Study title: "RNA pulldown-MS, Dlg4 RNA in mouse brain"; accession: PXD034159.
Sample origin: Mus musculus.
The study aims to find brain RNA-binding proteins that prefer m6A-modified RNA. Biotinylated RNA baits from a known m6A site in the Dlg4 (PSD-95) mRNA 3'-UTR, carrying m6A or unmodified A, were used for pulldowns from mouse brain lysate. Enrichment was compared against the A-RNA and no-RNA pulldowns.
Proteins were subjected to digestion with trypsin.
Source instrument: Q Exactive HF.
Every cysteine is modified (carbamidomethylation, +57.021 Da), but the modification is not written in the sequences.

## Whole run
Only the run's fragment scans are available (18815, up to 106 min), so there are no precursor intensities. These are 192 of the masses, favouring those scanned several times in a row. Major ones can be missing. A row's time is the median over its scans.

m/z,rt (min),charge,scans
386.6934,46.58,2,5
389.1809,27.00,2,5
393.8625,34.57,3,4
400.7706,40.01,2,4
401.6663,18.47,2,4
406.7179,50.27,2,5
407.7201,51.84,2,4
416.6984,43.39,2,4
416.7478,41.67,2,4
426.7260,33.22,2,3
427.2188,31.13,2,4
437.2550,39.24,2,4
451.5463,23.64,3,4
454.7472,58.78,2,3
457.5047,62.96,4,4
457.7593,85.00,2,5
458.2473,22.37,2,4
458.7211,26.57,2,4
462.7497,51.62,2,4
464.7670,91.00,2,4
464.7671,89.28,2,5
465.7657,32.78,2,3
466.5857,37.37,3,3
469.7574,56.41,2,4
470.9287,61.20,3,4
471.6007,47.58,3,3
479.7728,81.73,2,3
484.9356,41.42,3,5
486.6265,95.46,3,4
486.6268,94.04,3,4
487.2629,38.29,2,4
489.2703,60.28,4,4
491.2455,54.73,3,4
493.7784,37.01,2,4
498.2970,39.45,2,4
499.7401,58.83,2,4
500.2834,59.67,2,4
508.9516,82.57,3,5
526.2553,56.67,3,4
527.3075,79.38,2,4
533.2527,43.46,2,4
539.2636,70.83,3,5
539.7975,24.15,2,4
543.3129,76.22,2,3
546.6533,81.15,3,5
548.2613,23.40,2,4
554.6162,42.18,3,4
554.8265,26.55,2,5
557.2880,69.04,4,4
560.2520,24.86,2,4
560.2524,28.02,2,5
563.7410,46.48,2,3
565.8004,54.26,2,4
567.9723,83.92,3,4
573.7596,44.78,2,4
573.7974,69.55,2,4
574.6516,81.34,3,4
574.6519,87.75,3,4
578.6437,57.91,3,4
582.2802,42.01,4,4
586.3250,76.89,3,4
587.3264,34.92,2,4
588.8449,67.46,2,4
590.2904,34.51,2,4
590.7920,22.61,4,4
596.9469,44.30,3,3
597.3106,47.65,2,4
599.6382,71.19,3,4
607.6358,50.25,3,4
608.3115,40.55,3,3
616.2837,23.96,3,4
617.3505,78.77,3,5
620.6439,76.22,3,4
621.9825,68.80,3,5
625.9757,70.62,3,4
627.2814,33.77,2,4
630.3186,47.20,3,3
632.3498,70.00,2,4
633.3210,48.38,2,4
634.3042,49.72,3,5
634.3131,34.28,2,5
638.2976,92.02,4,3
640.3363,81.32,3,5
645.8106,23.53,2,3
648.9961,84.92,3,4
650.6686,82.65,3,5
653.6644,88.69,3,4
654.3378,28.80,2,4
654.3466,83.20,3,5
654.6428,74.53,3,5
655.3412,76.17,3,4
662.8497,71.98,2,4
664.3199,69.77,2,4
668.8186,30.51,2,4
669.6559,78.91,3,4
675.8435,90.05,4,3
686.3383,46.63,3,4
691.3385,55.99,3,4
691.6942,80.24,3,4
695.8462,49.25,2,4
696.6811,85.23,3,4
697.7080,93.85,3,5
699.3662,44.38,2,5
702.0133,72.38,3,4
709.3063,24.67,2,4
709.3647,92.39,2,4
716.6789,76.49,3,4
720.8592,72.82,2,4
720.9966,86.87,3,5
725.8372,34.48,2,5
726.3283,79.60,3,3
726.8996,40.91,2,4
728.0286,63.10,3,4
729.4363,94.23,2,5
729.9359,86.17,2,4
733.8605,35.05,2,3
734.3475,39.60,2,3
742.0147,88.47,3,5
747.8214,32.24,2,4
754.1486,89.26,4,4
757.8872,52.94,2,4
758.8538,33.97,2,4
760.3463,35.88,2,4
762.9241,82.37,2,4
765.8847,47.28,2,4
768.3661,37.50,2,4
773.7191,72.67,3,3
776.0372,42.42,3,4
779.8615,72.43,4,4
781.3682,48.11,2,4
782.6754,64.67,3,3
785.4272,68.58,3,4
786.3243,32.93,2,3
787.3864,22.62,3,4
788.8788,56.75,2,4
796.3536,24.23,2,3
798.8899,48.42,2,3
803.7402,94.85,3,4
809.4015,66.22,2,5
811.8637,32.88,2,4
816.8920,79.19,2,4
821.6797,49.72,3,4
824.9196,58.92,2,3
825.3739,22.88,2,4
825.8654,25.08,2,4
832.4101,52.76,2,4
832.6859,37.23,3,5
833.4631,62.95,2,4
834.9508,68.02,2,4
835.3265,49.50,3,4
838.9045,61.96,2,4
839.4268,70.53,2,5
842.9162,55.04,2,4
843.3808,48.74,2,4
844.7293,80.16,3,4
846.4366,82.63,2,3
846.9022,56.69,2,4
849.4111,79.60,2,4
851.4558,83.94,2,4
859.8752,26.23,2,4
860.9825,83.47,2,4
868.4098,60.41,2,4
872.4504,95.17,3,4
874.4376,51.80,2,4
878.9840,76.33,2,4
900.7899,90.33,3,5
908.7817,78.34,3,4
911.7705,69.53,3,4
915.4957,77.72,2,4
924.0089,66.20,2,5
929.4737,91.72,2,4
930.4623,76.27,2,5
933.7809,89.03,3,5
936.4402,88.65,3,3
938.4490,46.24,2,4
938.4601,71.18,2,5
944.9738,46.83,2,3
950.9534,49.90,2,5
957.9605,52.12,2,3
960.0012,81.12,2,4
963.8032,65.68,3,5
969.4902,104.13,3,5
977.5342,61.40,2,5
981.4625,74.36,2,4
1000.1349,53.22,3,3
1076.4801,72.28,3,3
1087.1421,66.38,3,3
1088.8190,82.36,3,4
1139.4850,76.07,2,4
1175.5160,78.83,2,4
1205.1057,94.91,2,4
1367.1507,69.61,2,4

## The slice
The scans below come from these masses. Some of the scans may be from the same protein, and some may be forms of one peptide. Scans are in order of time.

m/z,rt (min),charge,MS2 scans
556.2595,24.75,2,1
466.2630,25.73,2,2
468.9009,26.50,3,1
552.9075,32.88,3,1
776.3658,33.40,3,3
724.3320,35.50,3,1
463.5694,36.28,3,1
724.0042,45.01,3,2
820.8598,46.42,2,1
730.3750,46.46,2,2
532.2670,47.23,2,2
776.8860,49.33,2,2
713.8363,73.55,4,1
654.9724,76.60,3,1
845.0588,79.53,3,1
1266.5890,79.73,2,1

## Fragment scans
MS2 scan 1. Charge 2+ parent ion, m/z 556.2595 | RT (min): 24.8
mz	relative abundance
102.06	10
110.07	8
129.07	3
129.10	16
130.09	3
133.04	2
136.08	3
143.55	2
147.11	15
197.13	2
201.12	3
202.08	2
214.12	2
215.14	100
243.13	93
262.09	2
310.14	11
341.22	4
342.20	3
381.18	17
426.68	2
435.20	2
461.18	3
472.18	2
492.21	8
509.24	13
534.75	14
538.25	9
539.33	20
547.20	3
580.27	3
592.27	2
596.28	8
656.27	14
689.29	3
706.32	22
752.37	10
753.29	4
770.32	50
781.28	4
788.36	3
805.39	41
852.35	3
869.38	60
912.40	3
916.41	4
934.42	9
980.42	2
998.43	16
Annotated peaks: 147.11 -> y1, 310.14 -> y2, 381.18 -> y3, 509.24 -> y4, 656.27 -> y5, 770.32 -> y6, 869.38 -> y7, 435.20 -> y7++, 998.43 -> y8, 243.13 -> b2, 342.20 -> b3, 129.10 -> y1-H2O, 130.09 -> y1-NH3, 492.21 -> y4-NH3, 592.27 -> y5-CH4SO, 706.32 -> y6-CH4SO, 753.29 -> y6-NH3, 805.39 -> y7-CH4SO, 852.35 -> y7-NH3, 426.68 -> y7-NH3++, 934.42 -> y8-CH4SO, 980.42 -> y8-H2O, 215.14 -> a2, 214.12 -> int VN, 262.09 -> int NM(+15.99), 461.18 -> int NM(+15.99)QA, 102.06 -> immonium E
Candidate: LEVNM(+15.99)QAM(+31.99)K
Reliability: very likely
Other candidates: none in contention

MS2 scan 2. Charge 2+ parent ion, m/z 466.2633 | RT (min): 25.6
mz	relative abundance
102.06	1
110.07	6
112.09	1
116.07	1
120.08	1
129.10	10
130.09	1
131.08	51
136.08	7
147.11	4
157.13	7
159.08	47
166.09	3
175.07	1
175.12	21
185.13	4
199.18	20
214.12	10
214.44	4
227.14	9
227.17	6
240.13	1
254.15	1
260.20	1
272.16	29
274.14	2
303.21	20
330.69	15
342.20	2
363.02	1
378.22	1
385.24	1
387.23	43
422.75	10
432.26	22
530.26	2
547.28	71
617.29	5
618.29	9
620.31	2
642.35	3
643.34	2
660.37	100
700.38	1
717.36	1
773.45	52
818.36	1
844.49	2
Annotated peaks: 175.12 -> y1, 303.21 -> y2, 432.26 -> y3, 547.28 -> y4, 274.14 -> y4++, 660.37 -> y5, 330.69 -> y5++, 773.45 -> y6, 387.23 -> y6++, 844.49 -> y7, 422.75 -> y7++, 159.08 -> b2, 272.16 -> b3, 385.24 -> b4, 530.26 -> y4-NH3, 642.35 -> y5-H2O, 643.34 -> y5-NH3, 378.22 -> y6-H2O++, 254.15 -> b3-H2O, 131.08 -> a2, 157.13 -> int AL-CO, 185.13 -> int AL, 199.18 -> int LL-CO, 227.17 -> int LL, 342.20 -> int LLD, 102.06 -> immonium E, 112.09 -> immonium R-NH3
Candidate: SALLDEKR
Reliability: near certain
Other candidates: none in contention

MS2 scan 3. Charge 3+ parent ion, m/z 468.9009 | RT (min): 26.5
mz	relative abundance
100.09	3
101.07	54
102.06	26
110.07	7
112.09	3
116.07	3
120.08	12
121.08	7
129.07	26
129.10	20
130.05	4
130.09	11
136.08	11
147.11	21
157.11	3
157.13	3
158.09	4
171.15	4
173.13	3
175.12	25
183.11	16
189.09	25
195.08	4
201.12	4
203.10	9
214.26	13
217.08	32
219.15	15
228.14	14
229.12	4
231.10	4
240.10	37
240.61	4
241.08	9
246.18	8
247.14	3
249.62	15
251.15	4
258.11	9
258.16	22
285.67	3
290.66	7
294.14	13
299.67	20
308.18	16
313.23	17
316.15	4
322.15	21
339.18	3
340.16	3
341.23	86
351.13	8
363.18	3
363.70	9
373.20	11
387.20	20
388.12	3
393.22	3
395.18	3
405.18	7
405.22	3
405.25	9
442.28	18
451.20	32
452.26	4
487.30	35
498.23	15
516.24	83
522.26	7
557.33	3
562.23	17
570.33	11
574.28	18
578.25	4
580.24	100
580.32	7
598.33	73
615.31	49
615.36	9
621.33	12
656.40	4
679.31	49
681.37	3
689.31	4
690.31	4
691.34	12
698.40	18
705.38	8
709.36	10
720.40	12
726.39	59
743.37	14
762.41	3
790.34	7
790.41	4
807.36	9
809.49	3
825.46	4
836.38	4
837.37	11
Annotated peaks: 175.12 -> y1, 322.15 -> y2, 451.20 -> y3, 580.24 -> y4, 679.31 -> y5, 340.16 -> y5++, 807.36 -> y6, 228.14 -> b2, 341.23 -> b3, 598.33 -> b5, 299.67 -> b5++, 726.39 -> b6, 363.70 -> b6++, 825.46 -> b7, 157.11 -> y1-H2O, 158.09 -> y1-NH3, 258.16 -> y2-CH4SO, 387.20 -> y3-CH4SO, 516.24 -> y4-CH4SO, 562.23 -> y4-H2O, 615.31 -> y5-CH4SO, 743.37 -> y6-CH4SO, 790.34 -> y6-NH3, 395.18 -> y6-H2O++, 452.26 -> b4-H2O, 580.32 -> b5-H2O, 290.66 -> b5-H2O++, 709.36 -> b6-NH3, 313.23 -> a3, 570.33 -> a5, 698.40 -> a6, 101.07 -> immonium Q, 102.06 -> immonium E, 112.09 -> immonium R-NH3
Candidate: RALEQQVEEM(+15.99)R
Reliability: near certain
Other candidates: none in contention

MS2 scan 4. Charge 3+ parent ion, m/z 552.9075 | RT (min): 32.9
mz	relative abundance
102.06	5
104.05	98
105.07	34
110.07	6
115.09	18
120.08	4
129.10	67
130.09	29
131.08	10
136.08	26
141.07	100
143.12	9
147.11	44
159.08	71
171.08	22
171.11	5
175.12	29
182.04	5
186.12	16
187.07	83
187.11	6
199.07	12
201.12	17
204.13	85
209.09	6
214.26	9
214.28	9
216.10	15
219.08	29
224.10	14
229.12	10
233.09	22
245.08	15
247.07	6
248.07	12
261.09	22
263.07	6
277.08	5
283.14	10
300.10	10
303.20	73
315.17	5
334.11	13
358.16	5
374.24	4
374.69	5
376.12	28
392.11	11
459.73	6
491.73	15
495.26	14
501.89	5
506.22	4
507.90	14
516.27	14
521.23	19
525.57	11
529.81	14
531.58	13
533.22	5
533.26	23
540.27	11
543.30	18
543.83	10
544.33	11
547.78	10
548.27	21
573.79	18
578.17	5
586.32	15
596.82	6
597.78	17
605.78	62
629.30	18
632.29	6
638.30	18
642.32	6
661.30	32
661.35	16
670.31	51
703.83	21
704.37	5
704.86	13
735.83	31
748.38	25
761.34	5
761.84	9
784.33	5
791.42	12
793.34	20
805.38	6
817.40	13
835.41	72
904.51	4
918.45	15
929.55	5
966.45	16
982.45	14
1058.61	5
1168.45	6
Annotated peaks: 147.11 -> y1, 204.13 -> y2, 303.20 -> y3, 533.26 -> y5, 661.35 -> y6, 748.38 -> y7, 374.69 -> y7++, 835.41 -> y8, 982.45 -> y9, 491.73 -> y9++, 548.27 -> y10++, 605.78 -> y11++, 670.31 -> y12++, 735.83 -> y13++, 793.34 -> y14++, 187.07 -> b2, 129.10 -> y1-H2O, 130.09 -> y1-NH3, 186.12 -> y2-H2O, 187.11 -> y2-NH3, 817.40 -> y8-H2O, 918.45 -> y9-CH4SO, 459.73 -> y9-CH4SO++, 516.27 -> y10-CH4SO++, 573.79 -> y11-CH4SO++, 638.30 -> y12-CH4SO++, 661.30 -> y12-H2O++, 703.83 -> y13-CH4SO++, 761.34 -> y14-CH4SO++, 784.33 -> y14-H2O++, 300.10 -> b3-H2O, 159.08 -> a2, 531.58 -> p-CH4SO+++, 201.12 -> int DL-CO, 219.08 -> int DM-CO, 229.12 -> int DL, 233.09 -> int ME-CO, 245.08 -> int ED, 247.07 -> int DM, 261.09 -> int ME, 358.16 -> int EDL, 376.12 -> int DME, 102.06 -> immonium E, 104.05 -> immonium M, 761.84 -> y14-CH4SO++ 13C
Candidate: ADMEDLM(+15.99)SSKDDVGK
Reliability: very likely
Other candidates: none in contention

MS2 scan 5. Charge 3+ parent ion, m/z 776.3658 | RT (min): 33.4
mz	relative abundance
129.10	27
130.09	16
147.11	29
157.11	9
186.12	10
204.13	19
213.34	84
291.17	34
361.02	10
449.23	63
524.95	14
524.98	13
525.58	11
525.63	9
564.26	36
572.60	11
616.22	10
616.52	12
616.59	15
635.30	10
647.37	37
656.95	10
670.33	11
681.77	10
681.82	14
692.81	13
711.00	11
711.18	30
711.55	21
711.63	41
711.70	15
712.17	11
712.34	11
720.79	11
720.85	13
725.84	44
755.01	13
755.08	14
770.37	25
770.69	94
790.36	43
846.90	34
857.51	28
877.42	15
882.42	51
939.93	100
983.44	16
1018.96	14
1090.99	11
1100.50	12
Annotated peaks: 147.11 -> y1, 204.13 -> y2, 291.17 -> y3, 449.23 -> y5, 564.26 -> y6, 635.30 -> y7, 877.42 -> y9, 725.84 -> b12++, 790.36 -> b13++, 846.90 -> b14++, 882.42 -> b15++, 939.93 -> b16++, 983.44 -> b17++, 1018.96 -> b18++, 1090.99 -> b20++, 129.10 -> y1-H2O, 130.09 -> y1-NH3, 186.12 -> y2-H2O, 770.37 -> p-H2O+++, 770.69 -> p-NH3+++
Candidate: RHAEQERDELADEIAN(+0.98)SASGK
Reliability: very likely
Other candidates: none in contention

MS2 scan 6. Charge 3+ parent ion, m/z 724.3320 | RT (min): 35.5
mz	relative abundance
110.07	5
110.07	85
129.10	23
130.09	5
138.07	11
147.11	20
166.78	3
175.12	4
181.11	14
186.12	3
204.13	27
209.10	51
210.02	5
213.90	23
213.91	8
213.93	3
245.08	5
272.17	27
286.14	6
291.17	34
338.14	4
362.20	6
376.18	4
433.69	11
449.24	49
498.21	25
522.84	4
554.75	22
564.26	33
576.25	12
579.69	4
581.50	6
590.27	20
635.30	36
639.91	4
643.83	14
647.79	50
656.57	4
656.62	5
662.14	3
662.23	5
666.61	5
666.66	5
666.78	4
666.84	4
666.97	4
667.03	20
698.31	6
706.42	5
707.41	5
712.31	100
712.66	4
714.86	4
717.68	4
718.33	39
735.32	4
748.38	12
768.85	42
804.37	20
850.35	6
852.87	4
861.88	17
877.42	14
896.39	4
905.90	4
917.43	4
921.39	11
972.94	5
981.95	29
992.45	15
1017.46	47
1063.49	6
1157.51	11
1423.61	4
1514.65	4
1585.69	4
Against scan 5, the neutral mass is about 156.10 Da lighter. Shared peaks include scan 5's y1, y2, y3, y5, y6, y7 and y9. Shifted by that mass, divided by the ion's charge: scan 5's b12++ to 647.79 (b11++ here), b13++ to 712.31 (b12++ here), b14++ to 768.85 (b13++ here), b15++ to 804.37 (b14++ here), b16++ to 861.88 (b15++ here).
Annotated peaks: 147.11 -> y1, 204.13 -> y2, 291.17 -> y3, 362.20 -> y4, 449.24 -> y5, 564.26 -> y6, 635.30 -> y7, 748.38 -> y8, 877.42 -> y9, 992.45 -> y10, 1063.49 -> y11, 917.43 -> y17++, 981.95 -> y18++, 1017.46 -> y19++, 209.10 -> b2, 338.14 -> b3, 376.18 -> b6++, 433.69 -> b7++, 498.21 -> b8++, 554.75 -> b9++, 590.27 -> b10++, 647.79 -> b11++, 1423.61 -> b12, 712.31 -> b12++, 768.85 -> b13++, 804.37 -> b14++, 861.88 -> b15++, 129.10 -> y1-H2O, 130.09 -> y1-NH3, 186.12 -> y2-H2O, 972.94 -> y18-H2O++, 852.87 -> b15-H2O++, 896.39 -> b16-H2O++, 181.11 -> a2, 718.33 -> p-H2O+++, 245.08 -> int DE, 110.07 -> immonium H
Candidate: HAEQERDELADEIAN(+0.98)SASGK
Reliability: near certain
Other candidates: none in contention

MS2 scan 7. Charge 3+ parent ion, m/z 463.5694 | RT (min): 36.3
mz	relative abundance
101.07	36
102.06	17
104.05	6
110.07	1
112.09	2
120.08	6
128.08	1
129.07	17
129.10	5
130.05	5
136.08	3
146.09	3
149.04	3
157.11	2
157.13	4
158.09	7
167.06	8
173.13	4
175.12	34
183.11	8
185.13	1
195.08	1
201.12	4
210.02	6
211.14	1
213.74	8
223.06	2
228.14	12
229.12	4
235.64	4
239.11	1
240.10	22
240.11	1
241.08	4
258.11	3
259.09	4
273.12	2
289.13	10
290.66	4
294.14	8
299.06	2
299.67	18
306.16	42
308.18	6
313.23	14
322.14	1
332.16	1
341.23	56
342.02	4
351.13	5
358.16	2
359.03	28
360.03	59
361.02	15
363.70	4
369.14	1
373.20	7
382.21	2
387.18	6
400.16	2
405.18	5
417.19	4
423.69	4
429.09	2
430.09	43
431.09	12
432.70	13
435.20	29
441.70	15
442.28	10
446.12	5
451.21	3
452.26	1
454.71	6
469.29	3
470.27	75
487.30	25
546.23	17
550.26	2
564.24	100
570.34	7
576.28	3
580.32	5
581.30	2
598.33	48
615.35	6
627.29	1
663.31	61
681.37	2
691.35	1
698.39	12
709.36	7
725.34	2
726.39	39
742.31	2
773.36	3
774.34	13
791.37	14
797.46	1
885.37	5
Compared with scan 3, this peptide measures about 15.99 Da lighter. Recurring here: that scan's b2, b3, b5, b5++, b6, b6++ and y1. Moved by the same mass, divided by the ion's charge: that scan's y2 to 306.16, y3 to 435.20, y4 to 564.24, y5 to 663.31, y5++ to 332.16.
Annotated peaks: 175.12 -> y1, 306.16 -> y2, 435.20 -> y3, 564.24 -> y4, 663.31 -> y5, 332.16 -> y5++, 791.37 -> y6, 228.14 -> b2, 341.23 -> b3, 470.27 -> b4, 235.64 -> b4++, 598.33 -> b5, 299.67 -> b5++, 726.39 -> b6, 363.70 -> b6++, 157.11 -> y1-H2O, 158.09 -> y1-NH3, 289.13 -> y2-NH3, 417.19 -> y3-H2O, 546.23 -> y4-H2O, 773.36 -> y6-H2O, 774.34 -> y6-NH3, 387.18 -> y6-H2O++, 451.21 -> y7-H2O++, 452.26 -> b4-H2O, 580.32 -> b5-H2O, 581.30 -> b5-NH3, 290.66 -> b5-H2O++, 709.36 -> b6-NH3, 313.23 -> a3, 442.28 -> a4, 570.34 -> a5, 698.39 -> a6, 157.13 -> int AL-CO, 185.13 -> int AL, 201.12 -> int VE-CO, 229.12 -> int VE, 240.10 -> int EQ-H2O, 241.08 -> int EE-H2O, 258.11 -> int EQ, 259.09 -> int EE, 358.16 -> int VEE, 101.07 -> immonium Q, 102.06 -> immonium E, 104.05 -> immonium M, 112.09 -> immonium R-NH3
Candidate: RALEQQVEEMR
Reliability: near certain
Other candidates: none in contention

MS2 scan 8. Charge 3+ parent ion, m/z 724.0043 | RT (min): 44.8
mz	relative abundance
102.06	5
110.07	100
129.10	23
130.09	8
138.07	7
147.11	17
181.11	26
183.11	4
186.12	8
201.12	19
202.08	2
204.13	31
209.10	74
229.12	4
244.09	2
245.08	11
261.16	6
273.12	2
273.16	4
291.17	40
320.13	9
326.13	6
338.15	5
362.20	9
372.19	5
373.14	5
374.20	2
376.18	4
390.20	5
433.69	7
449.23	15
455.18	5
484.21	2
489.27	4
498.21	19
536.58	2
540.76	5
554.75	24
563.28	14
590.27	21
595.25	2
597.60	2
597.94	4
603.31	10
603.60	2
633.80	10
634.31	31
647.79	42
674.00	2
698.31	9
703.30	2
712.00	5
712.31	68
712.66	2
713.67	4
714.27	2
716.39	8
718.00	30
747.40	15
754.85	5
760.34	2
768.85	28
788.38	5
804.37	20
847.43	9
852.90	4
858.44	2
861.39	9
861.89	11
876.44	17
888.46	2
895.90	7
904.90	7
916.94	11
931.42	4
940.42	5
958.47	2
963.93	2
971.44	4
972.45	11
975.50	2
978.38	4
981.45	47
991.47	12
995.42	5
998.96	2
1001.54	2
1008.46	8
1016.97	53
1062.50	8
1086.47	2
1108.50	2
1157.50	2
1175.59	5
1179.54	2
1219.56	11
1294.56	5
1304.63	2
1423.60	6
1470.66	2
Against scan 6, the neutral mass is about 0.98 Da lighter. The peaks in common include scan 6's b12++, b13++, b14++, y1, y2, y3, y4 and y5. Shifted by that mass, divided by the ion's charge: scan 6's b15++ to 861.39, y6 to 563.28, y7 to 634.31, y8 to 747.40, y9 to 876.44.
Annotated peaks: 147.11 -> y1, 204.13 -> y2, 291.17 -> y3, 362.20 -> y4, 449.23 -> y5, 563.28 -> y6, 634.31 -> y7, 747.40 -> y8, 374.20 -> y8++, 876.44 -> y9, 991.47 -> y10, 1062.50 -> y11, 1175.59 -> y12, 1304.63 -> y13, 788.38 -> y15++, 852.90 -> y16++, 916.94 -> y17++, 981.45 -> y18++, 1016.97 -> y19++, 209.10 -> b2, 338.15 -> b3, 595.25 -> b5, 376.18 -> b6++, 433.69 -> b7++, 995.42 -> b8, 498.21 -> b8++, 1108.50 -> b9, 554.75 -> b9++, 1179.54 -> b10, 590.27 -> b10++, 1294.56 -> b11, 647.79 -> b11++, 1423.60 -> b12, 712.31 -> b12++, 768.85 -> b13++, 804.37 -> b14++, 861.39 -> b15++, 904.90 -> b16++, 940.42 -> b17++, 129.10 -> y1-H2O, 130.09 -> y1-NH3, 186.12 -> y2-H2O, 273.16 -> y3-H2O, 858.44 -> y9-H2O, 972.45 -> y18-H2O++, 1008.46 -> y19-NH3++, 320.13 -> b3-H2O, 703.30 -> b12-H2O++, 760.34 -> b13-NH3++, 895.90 -> b16-H2O++, 931.42 -> b17-H2O++, 181.11 -> a2, 718.00 -> p-H2O+++, 202.08 -> int NS, 245.08 -> int DE, 273.12 -> int ANS, 102.06 -> immonium E, 110.07 -> immonium H, 861.89 -> b15++ 13C
Candidate: HAEQERDELADEIANSASGK
Reliability: near certain
Other candidates: none in contention

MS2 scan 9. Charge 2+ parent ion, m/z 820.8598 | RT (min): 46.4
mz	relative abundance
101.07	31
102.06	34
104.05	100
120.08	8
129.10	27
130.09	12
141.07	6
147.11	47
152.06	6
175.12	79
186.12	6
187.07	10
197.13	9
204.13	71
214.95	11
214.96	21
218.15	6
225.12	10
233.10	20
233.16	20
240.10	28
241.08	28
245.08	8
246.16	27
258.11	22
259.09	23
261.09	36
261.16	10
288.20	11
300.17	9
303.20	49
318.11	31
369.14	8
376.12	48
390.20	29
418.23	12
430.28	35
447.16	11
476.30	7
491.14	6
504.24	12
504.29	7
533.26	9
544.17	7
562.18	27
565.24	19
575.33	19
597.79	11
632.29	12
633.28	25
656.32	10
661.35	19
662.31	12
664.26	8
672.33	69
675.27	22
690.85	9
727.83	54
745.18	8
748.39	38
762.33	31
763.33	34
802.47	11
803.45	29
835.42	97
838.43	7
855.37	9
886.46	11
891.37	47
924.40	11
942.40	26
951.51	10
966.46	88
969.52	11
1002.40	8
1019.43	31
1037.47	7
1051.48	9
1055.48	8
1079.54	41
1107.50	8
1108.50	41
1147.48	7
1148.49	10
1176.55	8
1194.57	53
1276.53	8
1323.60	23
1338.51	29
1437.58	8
Compared with scan 4, this peptide measures about 16.00 Da lighter. The peaks in common include that scan's b2, y1, y2, y3, y5, y6, y7 and y8. Moved by the same mass, divided by the ion's charge: scan 4's y9 to 966.46, y11++ to 597.79, y12++ to 662.31, y13++ to 727.83.
Annotated peaks: 147.11 -> y1, 204.13 -> y2, 303.20 -> y3, 418.23 -> y4, 533.26 -> y5, 661.35 -> y6, 748.39 -> y7, 835.42 -> y8, 966.46 -> y9, 1079.54 -> y10, 1194.57 -> y11, 597.79 -> y11++, 1323.60 -> y12, 662.31 -> y12++, 727.83 -> y13++, 187.07 -> b2, 318.11 -> b3, 447.16 -> b4, 562.18 -> b5, 675.27 -> b6, 1338.51 -> b12, 1437.58 -> b13, 129.10 -> y1-H2O, 130.09 -> y1-NH3, 186.12 -> y2-H2O, 1176.55 -> y11-H2O, 544.17 -> b5-H2O, 233.10 -> int ME-CO, 245.08 -> int ED, 261.09 -> int ME, 376.12 -> int DME, 491.14 -> int DMED, 102.06 -> immonium E, 104.05 -> immonium M
Candidate: ADMEDLMSSKDDVGK
Reliability: near certain
Other candidates: none in contention

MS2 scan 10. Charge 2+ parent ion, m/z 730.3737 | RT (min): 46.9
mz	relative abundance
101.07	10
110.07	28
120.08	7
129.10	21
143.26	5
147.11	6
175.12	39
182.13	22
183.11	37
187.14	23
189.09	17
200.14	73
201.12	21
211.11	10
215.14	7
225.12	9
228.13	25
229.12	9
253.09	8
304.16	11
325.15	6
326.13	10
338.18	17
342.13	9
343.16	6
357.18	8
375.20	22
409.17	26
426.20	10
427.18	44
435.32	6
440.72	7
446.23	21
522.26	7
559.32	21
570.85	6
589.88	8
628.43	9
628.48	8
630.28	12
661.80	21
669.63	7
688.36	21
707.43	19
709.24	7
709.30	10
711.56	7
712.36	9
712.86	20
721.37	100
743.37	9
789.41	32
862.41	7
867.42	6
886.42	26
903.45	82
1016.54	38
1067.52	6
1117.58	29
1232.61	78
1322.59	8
Annotated peaks: 175.12 -> y1, 304.16 -> y2, 375.20 -> y3, 446.23 -> y4, 559.32 -> y5, 688.36 -> y6, 789.41 -> y7, 903.45 -> y8, 1016.54 -> y9, 1117.58 -> y10, 1232.61 -> y11, 228.13 -> b2, 343.16 -> b3, 886.42 -> y8-NH3, 211.11 -> b2-NH3, 325.15 -> b3-H2O, 326.13 -> b3-NH3, 426.20 -> b4-H2O, 427.18 -> b4-NH3, 101.07 -> a1, 200.14 -> a2, 721.37 -> p-H2O++, 187.14 -> int TL-CO, 215.14 -> int TL
Candidate: QVDTLNTELAAER
Reliability: near certain
Other candidates: none in contention

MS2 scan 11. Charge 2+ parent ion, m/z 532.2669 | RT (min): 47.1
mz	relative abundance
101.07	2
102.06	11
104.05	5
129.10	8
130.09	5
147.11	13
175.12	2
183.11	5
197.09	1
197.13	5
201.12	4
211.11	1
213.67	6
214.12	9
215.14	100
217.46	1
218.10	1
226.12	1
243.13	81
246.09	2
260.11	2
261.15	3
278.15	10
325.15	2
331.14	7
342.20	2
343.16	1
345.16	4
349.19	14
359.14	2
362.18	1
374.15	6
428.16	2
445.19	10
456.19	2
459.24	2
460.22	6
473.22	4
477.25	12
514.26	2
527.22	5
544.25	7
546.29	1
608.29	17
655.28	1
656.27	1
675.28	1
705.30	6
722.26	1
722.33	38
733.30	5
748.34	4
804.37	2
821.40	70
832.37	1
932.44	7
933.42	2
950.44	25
Relative to scan 1, the neutral mass is about 47.99 Da lighter. The peaks in common include that scan's b2, b3 and y1. Shifted by that mass: scan 1's y5 to 608.29, y6 to 722.33, y7 to 821.40, y8 to 950.44.
Annotated peaks: 147.11 -> y1, 278.15 -> y2, 349.19 -> y3, 477.25 -> y4, 608.29 -> y5, 722.33 -> y6, 821.40 -> y7, 950.44 -> y8, 243.13 -> b2, 342.20 -> b3, 129.10 -> y1-H2O, 130.09 -> y1-NH3, 459.24 -> y4-H2O, 460.22 -> y4-NH3, 705.30 -> y6-NH3, 804.37 -> y7-NH3, 932.44 -> y8-H2O, 933.42 -> y8-NH3, 215.14 -> a2, 214.12 -> int VN, 218.10 -> int NM-CO, 246.09 -> int NM, 260.11 -> int MQ, 325.15 -> int EVN-H2O, 331.14 -> int MQA, 343.16 -> int EVN, 345.16 -> int VNM, 374.15 -> int NMQ, 445.19 -> int NMQA, 473.22 -> int VNMQ, 101.07 -> immonium Q, 102.06 -> immonium E, 104.05 -> immonium M
Candidate: LEVNMQAMK
Reliability: near certain
Other candidates: none in contention

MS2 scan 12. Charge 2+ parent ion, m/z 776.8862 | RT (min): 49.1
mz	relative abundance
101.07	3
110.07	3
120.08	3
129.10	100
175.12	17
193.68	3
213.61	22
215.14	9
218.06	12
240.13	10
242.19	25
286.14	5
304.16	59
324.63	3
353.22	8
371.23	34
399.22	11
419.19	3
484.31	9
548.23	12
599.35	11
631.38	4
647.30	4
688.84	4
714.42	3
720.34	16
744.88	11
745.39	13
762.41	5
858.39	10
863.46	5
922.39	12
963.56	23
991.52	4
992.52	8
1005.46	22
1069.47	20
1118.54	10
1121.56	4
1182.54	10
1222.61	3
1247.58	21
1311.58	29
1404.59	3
Annotated peaks: 175.12 -> y1, 304.16 -> y2, 419.19 -> y3, 548.23 -> y4, 647.30 -> y5, 922.39 -> y7, 1069.47 -> y8, 1182.54 -> y9, 1311.58 -> y10, 720.34 -> y11++, 242.19 -> b2, 371.23 -> b3, 484.31 -> b4, 631.38 -> b5, 858.39 -> y7-CH4SO, 1005.46 -> y8-CH4SO, 1118.54 -> y9-CH4SO, 1247.58 -> y10-CH4SO, 353.22 -> b3-H2O, 714.42 -> b6-CH4SO, 744.88 -> p-CH4SO++, 101.07 -> immonium Q, 120.08 -> immonium F, 745.39 -> p-CH4SO++ 13C
Candidate: LKEIFM(+15.99)QVEDER
Reliability: near certain
Other candidates: none in contention

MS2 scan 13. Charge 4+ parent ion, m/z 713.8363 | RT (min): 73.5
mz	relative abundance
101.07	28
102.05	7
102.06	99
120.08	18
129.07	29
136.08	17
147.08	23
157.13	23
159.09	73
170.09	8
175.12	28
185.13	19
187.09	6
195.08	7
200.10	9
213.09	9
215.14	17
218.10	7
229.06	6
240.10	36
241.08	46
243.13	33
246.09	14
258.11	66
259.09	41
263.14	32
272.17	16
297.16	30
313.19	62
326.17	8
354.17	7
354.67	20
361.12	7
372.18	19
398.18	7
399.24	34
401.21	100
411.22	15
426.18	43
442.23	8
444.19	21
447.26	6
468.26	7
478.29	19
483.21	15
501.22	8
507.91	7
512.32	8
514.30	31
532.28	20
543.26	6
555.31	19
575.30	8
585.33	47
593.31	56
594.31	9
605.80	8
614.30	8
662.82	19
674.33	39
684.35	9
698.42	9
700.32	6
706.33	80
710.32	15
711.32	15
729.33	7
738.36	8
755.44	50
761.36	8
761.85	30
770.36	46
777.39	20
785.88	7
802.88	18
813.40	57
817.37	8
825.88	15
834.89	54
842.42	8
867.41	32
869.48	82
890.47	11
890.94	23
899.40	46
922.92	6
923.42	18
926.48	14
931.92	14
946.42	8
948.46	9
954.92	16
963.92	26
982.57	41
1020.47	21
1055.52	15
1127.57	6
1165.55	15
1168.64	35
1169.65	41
Annotated peaks: 175.12 -> y1, 478.29 -> y3, 593.31 -> y4, 297.16 -> y4++, 354.67 -> y5++, 411.22 -> y6++, 532.28 -> y8++, 605.80 -> y9++, 662.82 -> y10++, 706.33 -> y11++, 770.36 -> y12++, 834.89 -> y13++, 899.40 -> y14++, 963.92 -> y15++, 1020.47 -> y16++, 185.13 -> b2, 313.19 -> b3, 555.31 -> b5, 684.35 -> b6, 813.40 -> b7, 926.48 -> b8, 1055.52 -> b9, 575.30 -> y4-H2O, 674.33 -> y11-CH4SO++, 738.36 -> y12-CH4SO++, 761.36 -> y12-H2O++, 761.85 -> y12-NH3++, 802.88 -> y13-CH4SO++, 825.88 -> y13-H2O++, 867.41 -> y14-CH4SO++, 931.92 -> y15-CH4SO++, 954.92 -> y15-H2O++, 157.13 -> a2, 354.17 -> int LEE-H2O, 372.18 -> int LEE, 442.23 -> int AQLE, 501.22 -> int LEEE, 101.07 -> immonium Q, 102.06 -> immonium E, 120.08 -> immonium F
Candidate: IAQLEEELEEEQSNM(+15.99)ELLN(+0.98)DRFR
Reliability: near certain
Other candidates: none in contention

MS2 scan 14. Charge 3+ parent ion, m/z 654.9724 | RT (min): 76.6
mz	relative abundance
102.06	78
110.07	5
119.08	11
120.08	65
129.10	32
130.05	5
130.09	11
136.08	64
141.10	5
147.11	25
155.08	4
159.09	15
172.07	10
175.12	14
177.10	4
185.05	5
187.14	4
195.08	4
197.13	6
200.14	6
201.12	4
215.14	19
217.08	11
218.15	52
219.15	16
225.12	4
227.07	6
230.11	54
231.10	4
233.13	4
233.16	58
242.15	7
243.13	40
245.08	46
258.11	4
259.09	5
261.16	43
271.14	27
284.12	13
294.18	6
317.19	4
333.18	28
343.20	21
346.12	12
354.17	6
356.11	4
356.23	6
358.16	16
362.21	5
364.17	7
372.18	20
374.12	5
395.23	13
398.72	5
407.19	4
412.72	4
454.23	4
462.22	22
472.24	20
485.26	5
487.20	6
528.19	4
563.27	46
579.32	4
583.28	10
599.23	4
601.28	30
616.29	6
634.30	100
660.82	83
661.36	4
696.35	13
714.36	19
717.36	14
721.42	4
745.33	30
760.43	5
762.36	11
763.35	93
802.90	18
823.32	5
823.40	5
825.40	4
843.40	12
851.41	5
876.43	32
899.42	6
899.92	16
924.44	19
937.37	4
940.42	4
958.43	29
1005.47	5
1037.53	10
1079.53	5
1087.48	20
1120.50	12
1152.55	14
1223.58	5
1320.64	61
Annotated peaks: 147.11 -> y1, 218.15 -> y2, 333.18 -> y3, 462.22 -> y4, 563.27 -> y5, 634.30 -> y6, 763.35 -> y7, 876.43 -> y8, 1005.47 -> y9, 1120.50 -> y10, 230.11 -> b2, 343.20 -> b3, 472.24 -> b4, 601.28 -> b5, 714.36 -> b6, 843.40 -> b7, 958.43 -> b8, 1087.48 -> b9, 129.10 -> y1-H2O, 130.09 -> y1-NH3, 200.14 -> y2-H2O, 201.12 -> y2-NH3, 616.29 -> y6-H2O, 745.33 -> y7-H2O, 454.23 -> b4-H2O, 583.28 -> b5-H2O, 696.35 -> b6-H2O, 825.40 -> b7-H2O, 940.42 -> b8-H2O, 346.12 -> int TED, 354.17 -> int LEE-H2O, 356.11 -> int EDE-H2O, 358.16 -> int LED, 372.18 -> int LEE, 374.12 -> int EDE, 485.26 -> int LEEL, 487.20 -> int ELED, 102.06 -> immonium E
Candidate: TQLEELEDELQ(+0.98)ATEDAK
Reliability: near certain
Other candidates: none in contention

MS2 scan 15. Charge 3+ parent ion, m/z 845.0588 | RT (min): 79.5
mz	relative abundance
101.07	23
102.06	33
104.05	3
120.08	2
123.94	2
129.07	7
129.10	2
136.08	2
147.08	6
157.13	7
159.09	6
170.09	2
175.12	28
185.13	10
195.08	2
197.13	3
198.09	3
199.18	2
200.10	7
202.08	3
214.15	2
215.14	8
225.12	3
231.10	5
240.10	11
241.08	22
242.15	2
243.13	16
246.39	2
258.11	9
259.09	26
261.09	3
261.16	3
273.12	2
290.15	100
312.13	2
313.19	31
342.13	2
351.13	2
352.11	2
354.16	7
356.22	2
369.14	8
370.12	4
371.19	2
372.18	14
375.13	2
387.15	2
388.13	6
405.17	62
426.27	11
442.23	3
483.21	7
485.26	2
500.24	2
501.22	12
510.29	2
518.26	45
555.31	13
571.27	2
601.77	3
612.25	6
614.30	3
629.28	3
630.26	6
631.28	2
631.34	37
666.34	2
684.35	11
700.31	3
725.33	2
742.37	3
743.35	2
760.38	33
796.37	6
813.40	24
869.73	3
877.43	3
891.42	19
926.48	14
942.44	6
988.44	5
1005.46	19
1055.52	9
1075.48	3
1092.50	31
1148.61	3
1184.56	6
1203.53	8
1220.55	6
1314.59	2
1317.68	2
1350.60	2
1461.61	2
Compared with scan 13, this peptide measures about 319.16 Da lighter. Recurring here: that scan's b2, b3, b5, b6, b7, b8, b9 and y1.
Annotated peaks: 175.12 -> y1, 290.15 -> y2, 405.17 -> y3, 518.26 -> y4, 631.34 -> y5, 760.38 -> y6, 891.42 -> y7, 1005.46 -> y8, 1092.50 -> y9, 1220.55 -> y10, 185.13 -> b2, 313.19 -> b3, 426.27 -> b4, 555.31 -> b5, 684.35 -> b6, 813.40 -> b7, 926.48 -> b8, 1055.52 -> b9, 1184.56 -> b10, 273.12 -> y2-NH3, 742.37 -> y6-H2O, 743.35 -> y6-NH3, 988.44 -> y8-NH3, 1075.48 -> y9-NH3, 1203.53 -> y10-NH3, 601.77 -> y10-H2O++, 1461.61 -> y12-NH3, 666.34 -> b6-H2O, 796.37 -> b7-NH3, 157.13 -> a2, 200.10 -> int AQ, 202.08 -> int SN, 214.15 -> int QL-CO, 215.14 -> int LE-CO, 225.12 -> int LE-H2O, 231.10 -> int EE-CO, 240.10 -> int EQ-H2O, 241.08 -> int EE-H2O, 242.15 -> int QL, 243.13 -> int LE, 258.11 -> int EQ, 259.09 -> int EE, 261.09 -> int ME, 354.16 -> int LEE-H2O, 356.22 -> int ELL, 369.14 -> int EEQ-H2O, 370.12 -> int EEE-H2O, 371.19 -> int QLE, 372.18 -> int LEE, 375.13 -> int NME, 387.15 -> int EEQ, 388.13 -> int EEE, 442.23 -> int AQLE, 500.24 -> int QLEE, 501.22 -> int LEEE, 101.07 -> immonium Q, 102.06 -> immonium E, 104.05 -> immonium M
Candidate: IAQLEEELEEEQSNMELLN(+0.98)DR
Reliability: near certain
Other candidates: none in contention

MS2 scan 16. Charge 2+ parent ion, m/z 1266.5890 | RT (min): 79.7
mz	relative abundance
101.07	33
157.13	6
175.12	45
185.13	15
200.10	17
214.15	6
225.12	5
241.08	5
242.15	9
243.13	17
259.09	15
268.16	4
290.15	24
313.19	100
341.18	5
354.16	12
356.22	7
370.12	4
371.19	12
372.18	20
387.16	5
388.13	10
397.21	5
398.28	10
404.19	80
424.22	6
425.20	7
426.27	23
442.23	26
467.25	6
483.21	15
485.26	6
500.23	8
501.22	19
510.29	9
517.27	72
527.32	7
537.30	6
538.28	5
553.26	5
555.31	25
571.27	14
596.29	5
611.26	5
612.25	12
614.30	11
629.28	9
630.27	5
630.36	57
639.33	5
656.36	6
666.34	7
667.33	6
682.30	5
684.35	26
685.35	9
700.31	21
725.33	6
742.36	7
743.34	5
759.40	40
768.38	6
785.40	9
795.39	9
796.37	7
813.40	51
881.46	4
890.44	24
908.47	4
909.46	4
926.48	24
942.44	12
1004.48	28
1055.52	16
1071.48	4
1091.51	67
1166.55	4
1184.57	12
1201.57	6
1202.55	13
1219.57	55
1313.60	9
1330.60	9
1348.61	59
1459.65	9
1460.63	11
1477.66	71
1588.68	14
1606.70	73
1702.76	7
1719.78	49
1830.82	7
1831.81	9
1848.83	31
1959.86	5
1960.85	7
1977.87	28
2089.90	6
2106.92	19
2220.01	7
Relative to scan 15, the neutral mass is about 0.99 Da lighter. The peaks in common include that scan's b5, b6, b7, b8, b9, b10, y1 and y2. Moved by the same mass: scan 15's y3 to 404.19, y4 to 517.27, y5 to 630.36, y6 to 759.40, y7 to 890.44.
Annotated peaks: 175.12 -> y1, 290.15 -> y2, 404.19 -> y3, 517.27 -> y4, 630.36 -> y5, 759.40 -> y6, 890.44 -> y7, 1004.48 -> y8, 1091.51 -> y9, 1219.57 -> y10, 1348.61 -> y11, 1477.66 -> y12, 1606.70 -> y13, 1719.78 -> y14, 1848.83 -> y15, 1977.87 -> y16, 2106.92 -> y17, 2220.01 -> y18, 185.13 -> b2, 313.19 -> b3, 426.27 -> b4, 555.31 -> b5, 684.35 -> b6, 813.40 -> b7, 926.48 -> b8, 1055.52 -> b9, 1184.57 -> b10, 1313.60 -> b11, 387.16 -> y3-NH3, 1201.57 -> y10-H2O, 1202.55 -> y10-NH3, 1330.60 -> y11-H2O, 1459.65 -> y12-H2O, 1460.63 -> y12-NH3, 1588.68 -> y13-H2O, 1702.76 -> y14-NH3, 1830.82 -> y15-H2O, 1831.81 -> y15-NH3, 1959.86 -> y16-H2O, 1960.85 -> y16-NH3, 537.30 -> b5-H2O, 538.28 -> b5-NH3, 666.34 -> b6-H2O, 667.33 -> b6-NH3, 795.39 -> b7-H2O, 796.37 -> b7-NH3, 908.47 -> b8-H2O, 909.46 -> b8-NH3, 1166.55 -> b10-H2O, 157.13 -> a2, 398.28 -> a4, 527.32 -> a5, 656.36 -> a6, 785.40 -> a7, 200.10 -> int AQ, 214.15 -> int QL-CO, 225.12 -> int LE-H2O, 241.08 -> int EE-H2O, 242.15 -> int QL, 243.13 -> int LE, 259.09 -> int EE, 354.16 -> int LEE-H2O, 356.22 -> int ELL, 370.12 -> int EEE-H2O, 371.19 -> int QLE, 372.18 -> int LEE, 388.13 -> int EEE, 442.23 -> int AQLE, 500.23 -> int QLEE, 501.22 -> int LEEE, 101.07 -> immonium Q
Candidate: IAQLEEELEEEQSNMELLNDR
Reliability: near certain
Other candidates: none in contention

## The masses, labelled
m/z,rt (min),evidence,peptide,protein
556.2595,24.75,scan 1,LEVNM(+15.99)QAM(+31.99)K,Myh10
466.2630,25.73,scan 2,SALLDEKR,Myh10
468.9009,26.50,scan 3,RALEQQVEEM(+15.99)R,Myh10
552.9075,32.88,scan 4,ADMEDLM(+15.99)SSKDDVGK,Myh10
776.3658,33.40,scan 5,RHAEQERDELADEIAN(+0.98)SASGK,Myh10
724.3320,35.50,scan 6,HAEQERDELADEIAN(+0.98)SASGK,Myh10
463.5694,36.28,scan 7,RALEQQVEEMR,Myh10
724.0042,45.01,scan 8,HAEQERDELADEIANSASGK,Myh10
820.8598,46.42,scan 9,ADMEDLMSSKDDVGK,Myh10
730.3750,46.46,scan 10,QVDTLNTELAAER,Myh10
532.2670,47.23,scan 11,LEVNMQAMK,Myh10
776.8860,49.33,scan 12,LKEIFM(+15.99)QVEDER,Myh10
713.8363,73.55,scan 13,IAQLEEELEEEQSNM(+15.99)ELLN(+0.98)DRFR,Myh10
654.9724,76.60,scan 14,TQLEELEDELQ(+0.98)ATEDAK,Myh10 (or a close relative)
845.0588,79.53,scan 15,IAQLEEELEEEQSNMELLN(+0.98)DR,Myh10
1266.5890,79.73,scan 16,IAQLEEELEEEQSNMELLNDR,Myh10

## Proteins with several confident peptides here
- Scans 1, 2, 3, 4, 5, 6, 7, 8, 9, 10, 11, 12, 13, 14, 15 and 16: 11 peptides of Myosin-10 (Myh10, Q61879). These scans cover residues 1511-1525, 1535-1562, 1565-1573, 1704-1732, 1738-1760, 1765-1777 and 1851-1862 of its 1976 residues. 1 of the peptides could also come from a close relative.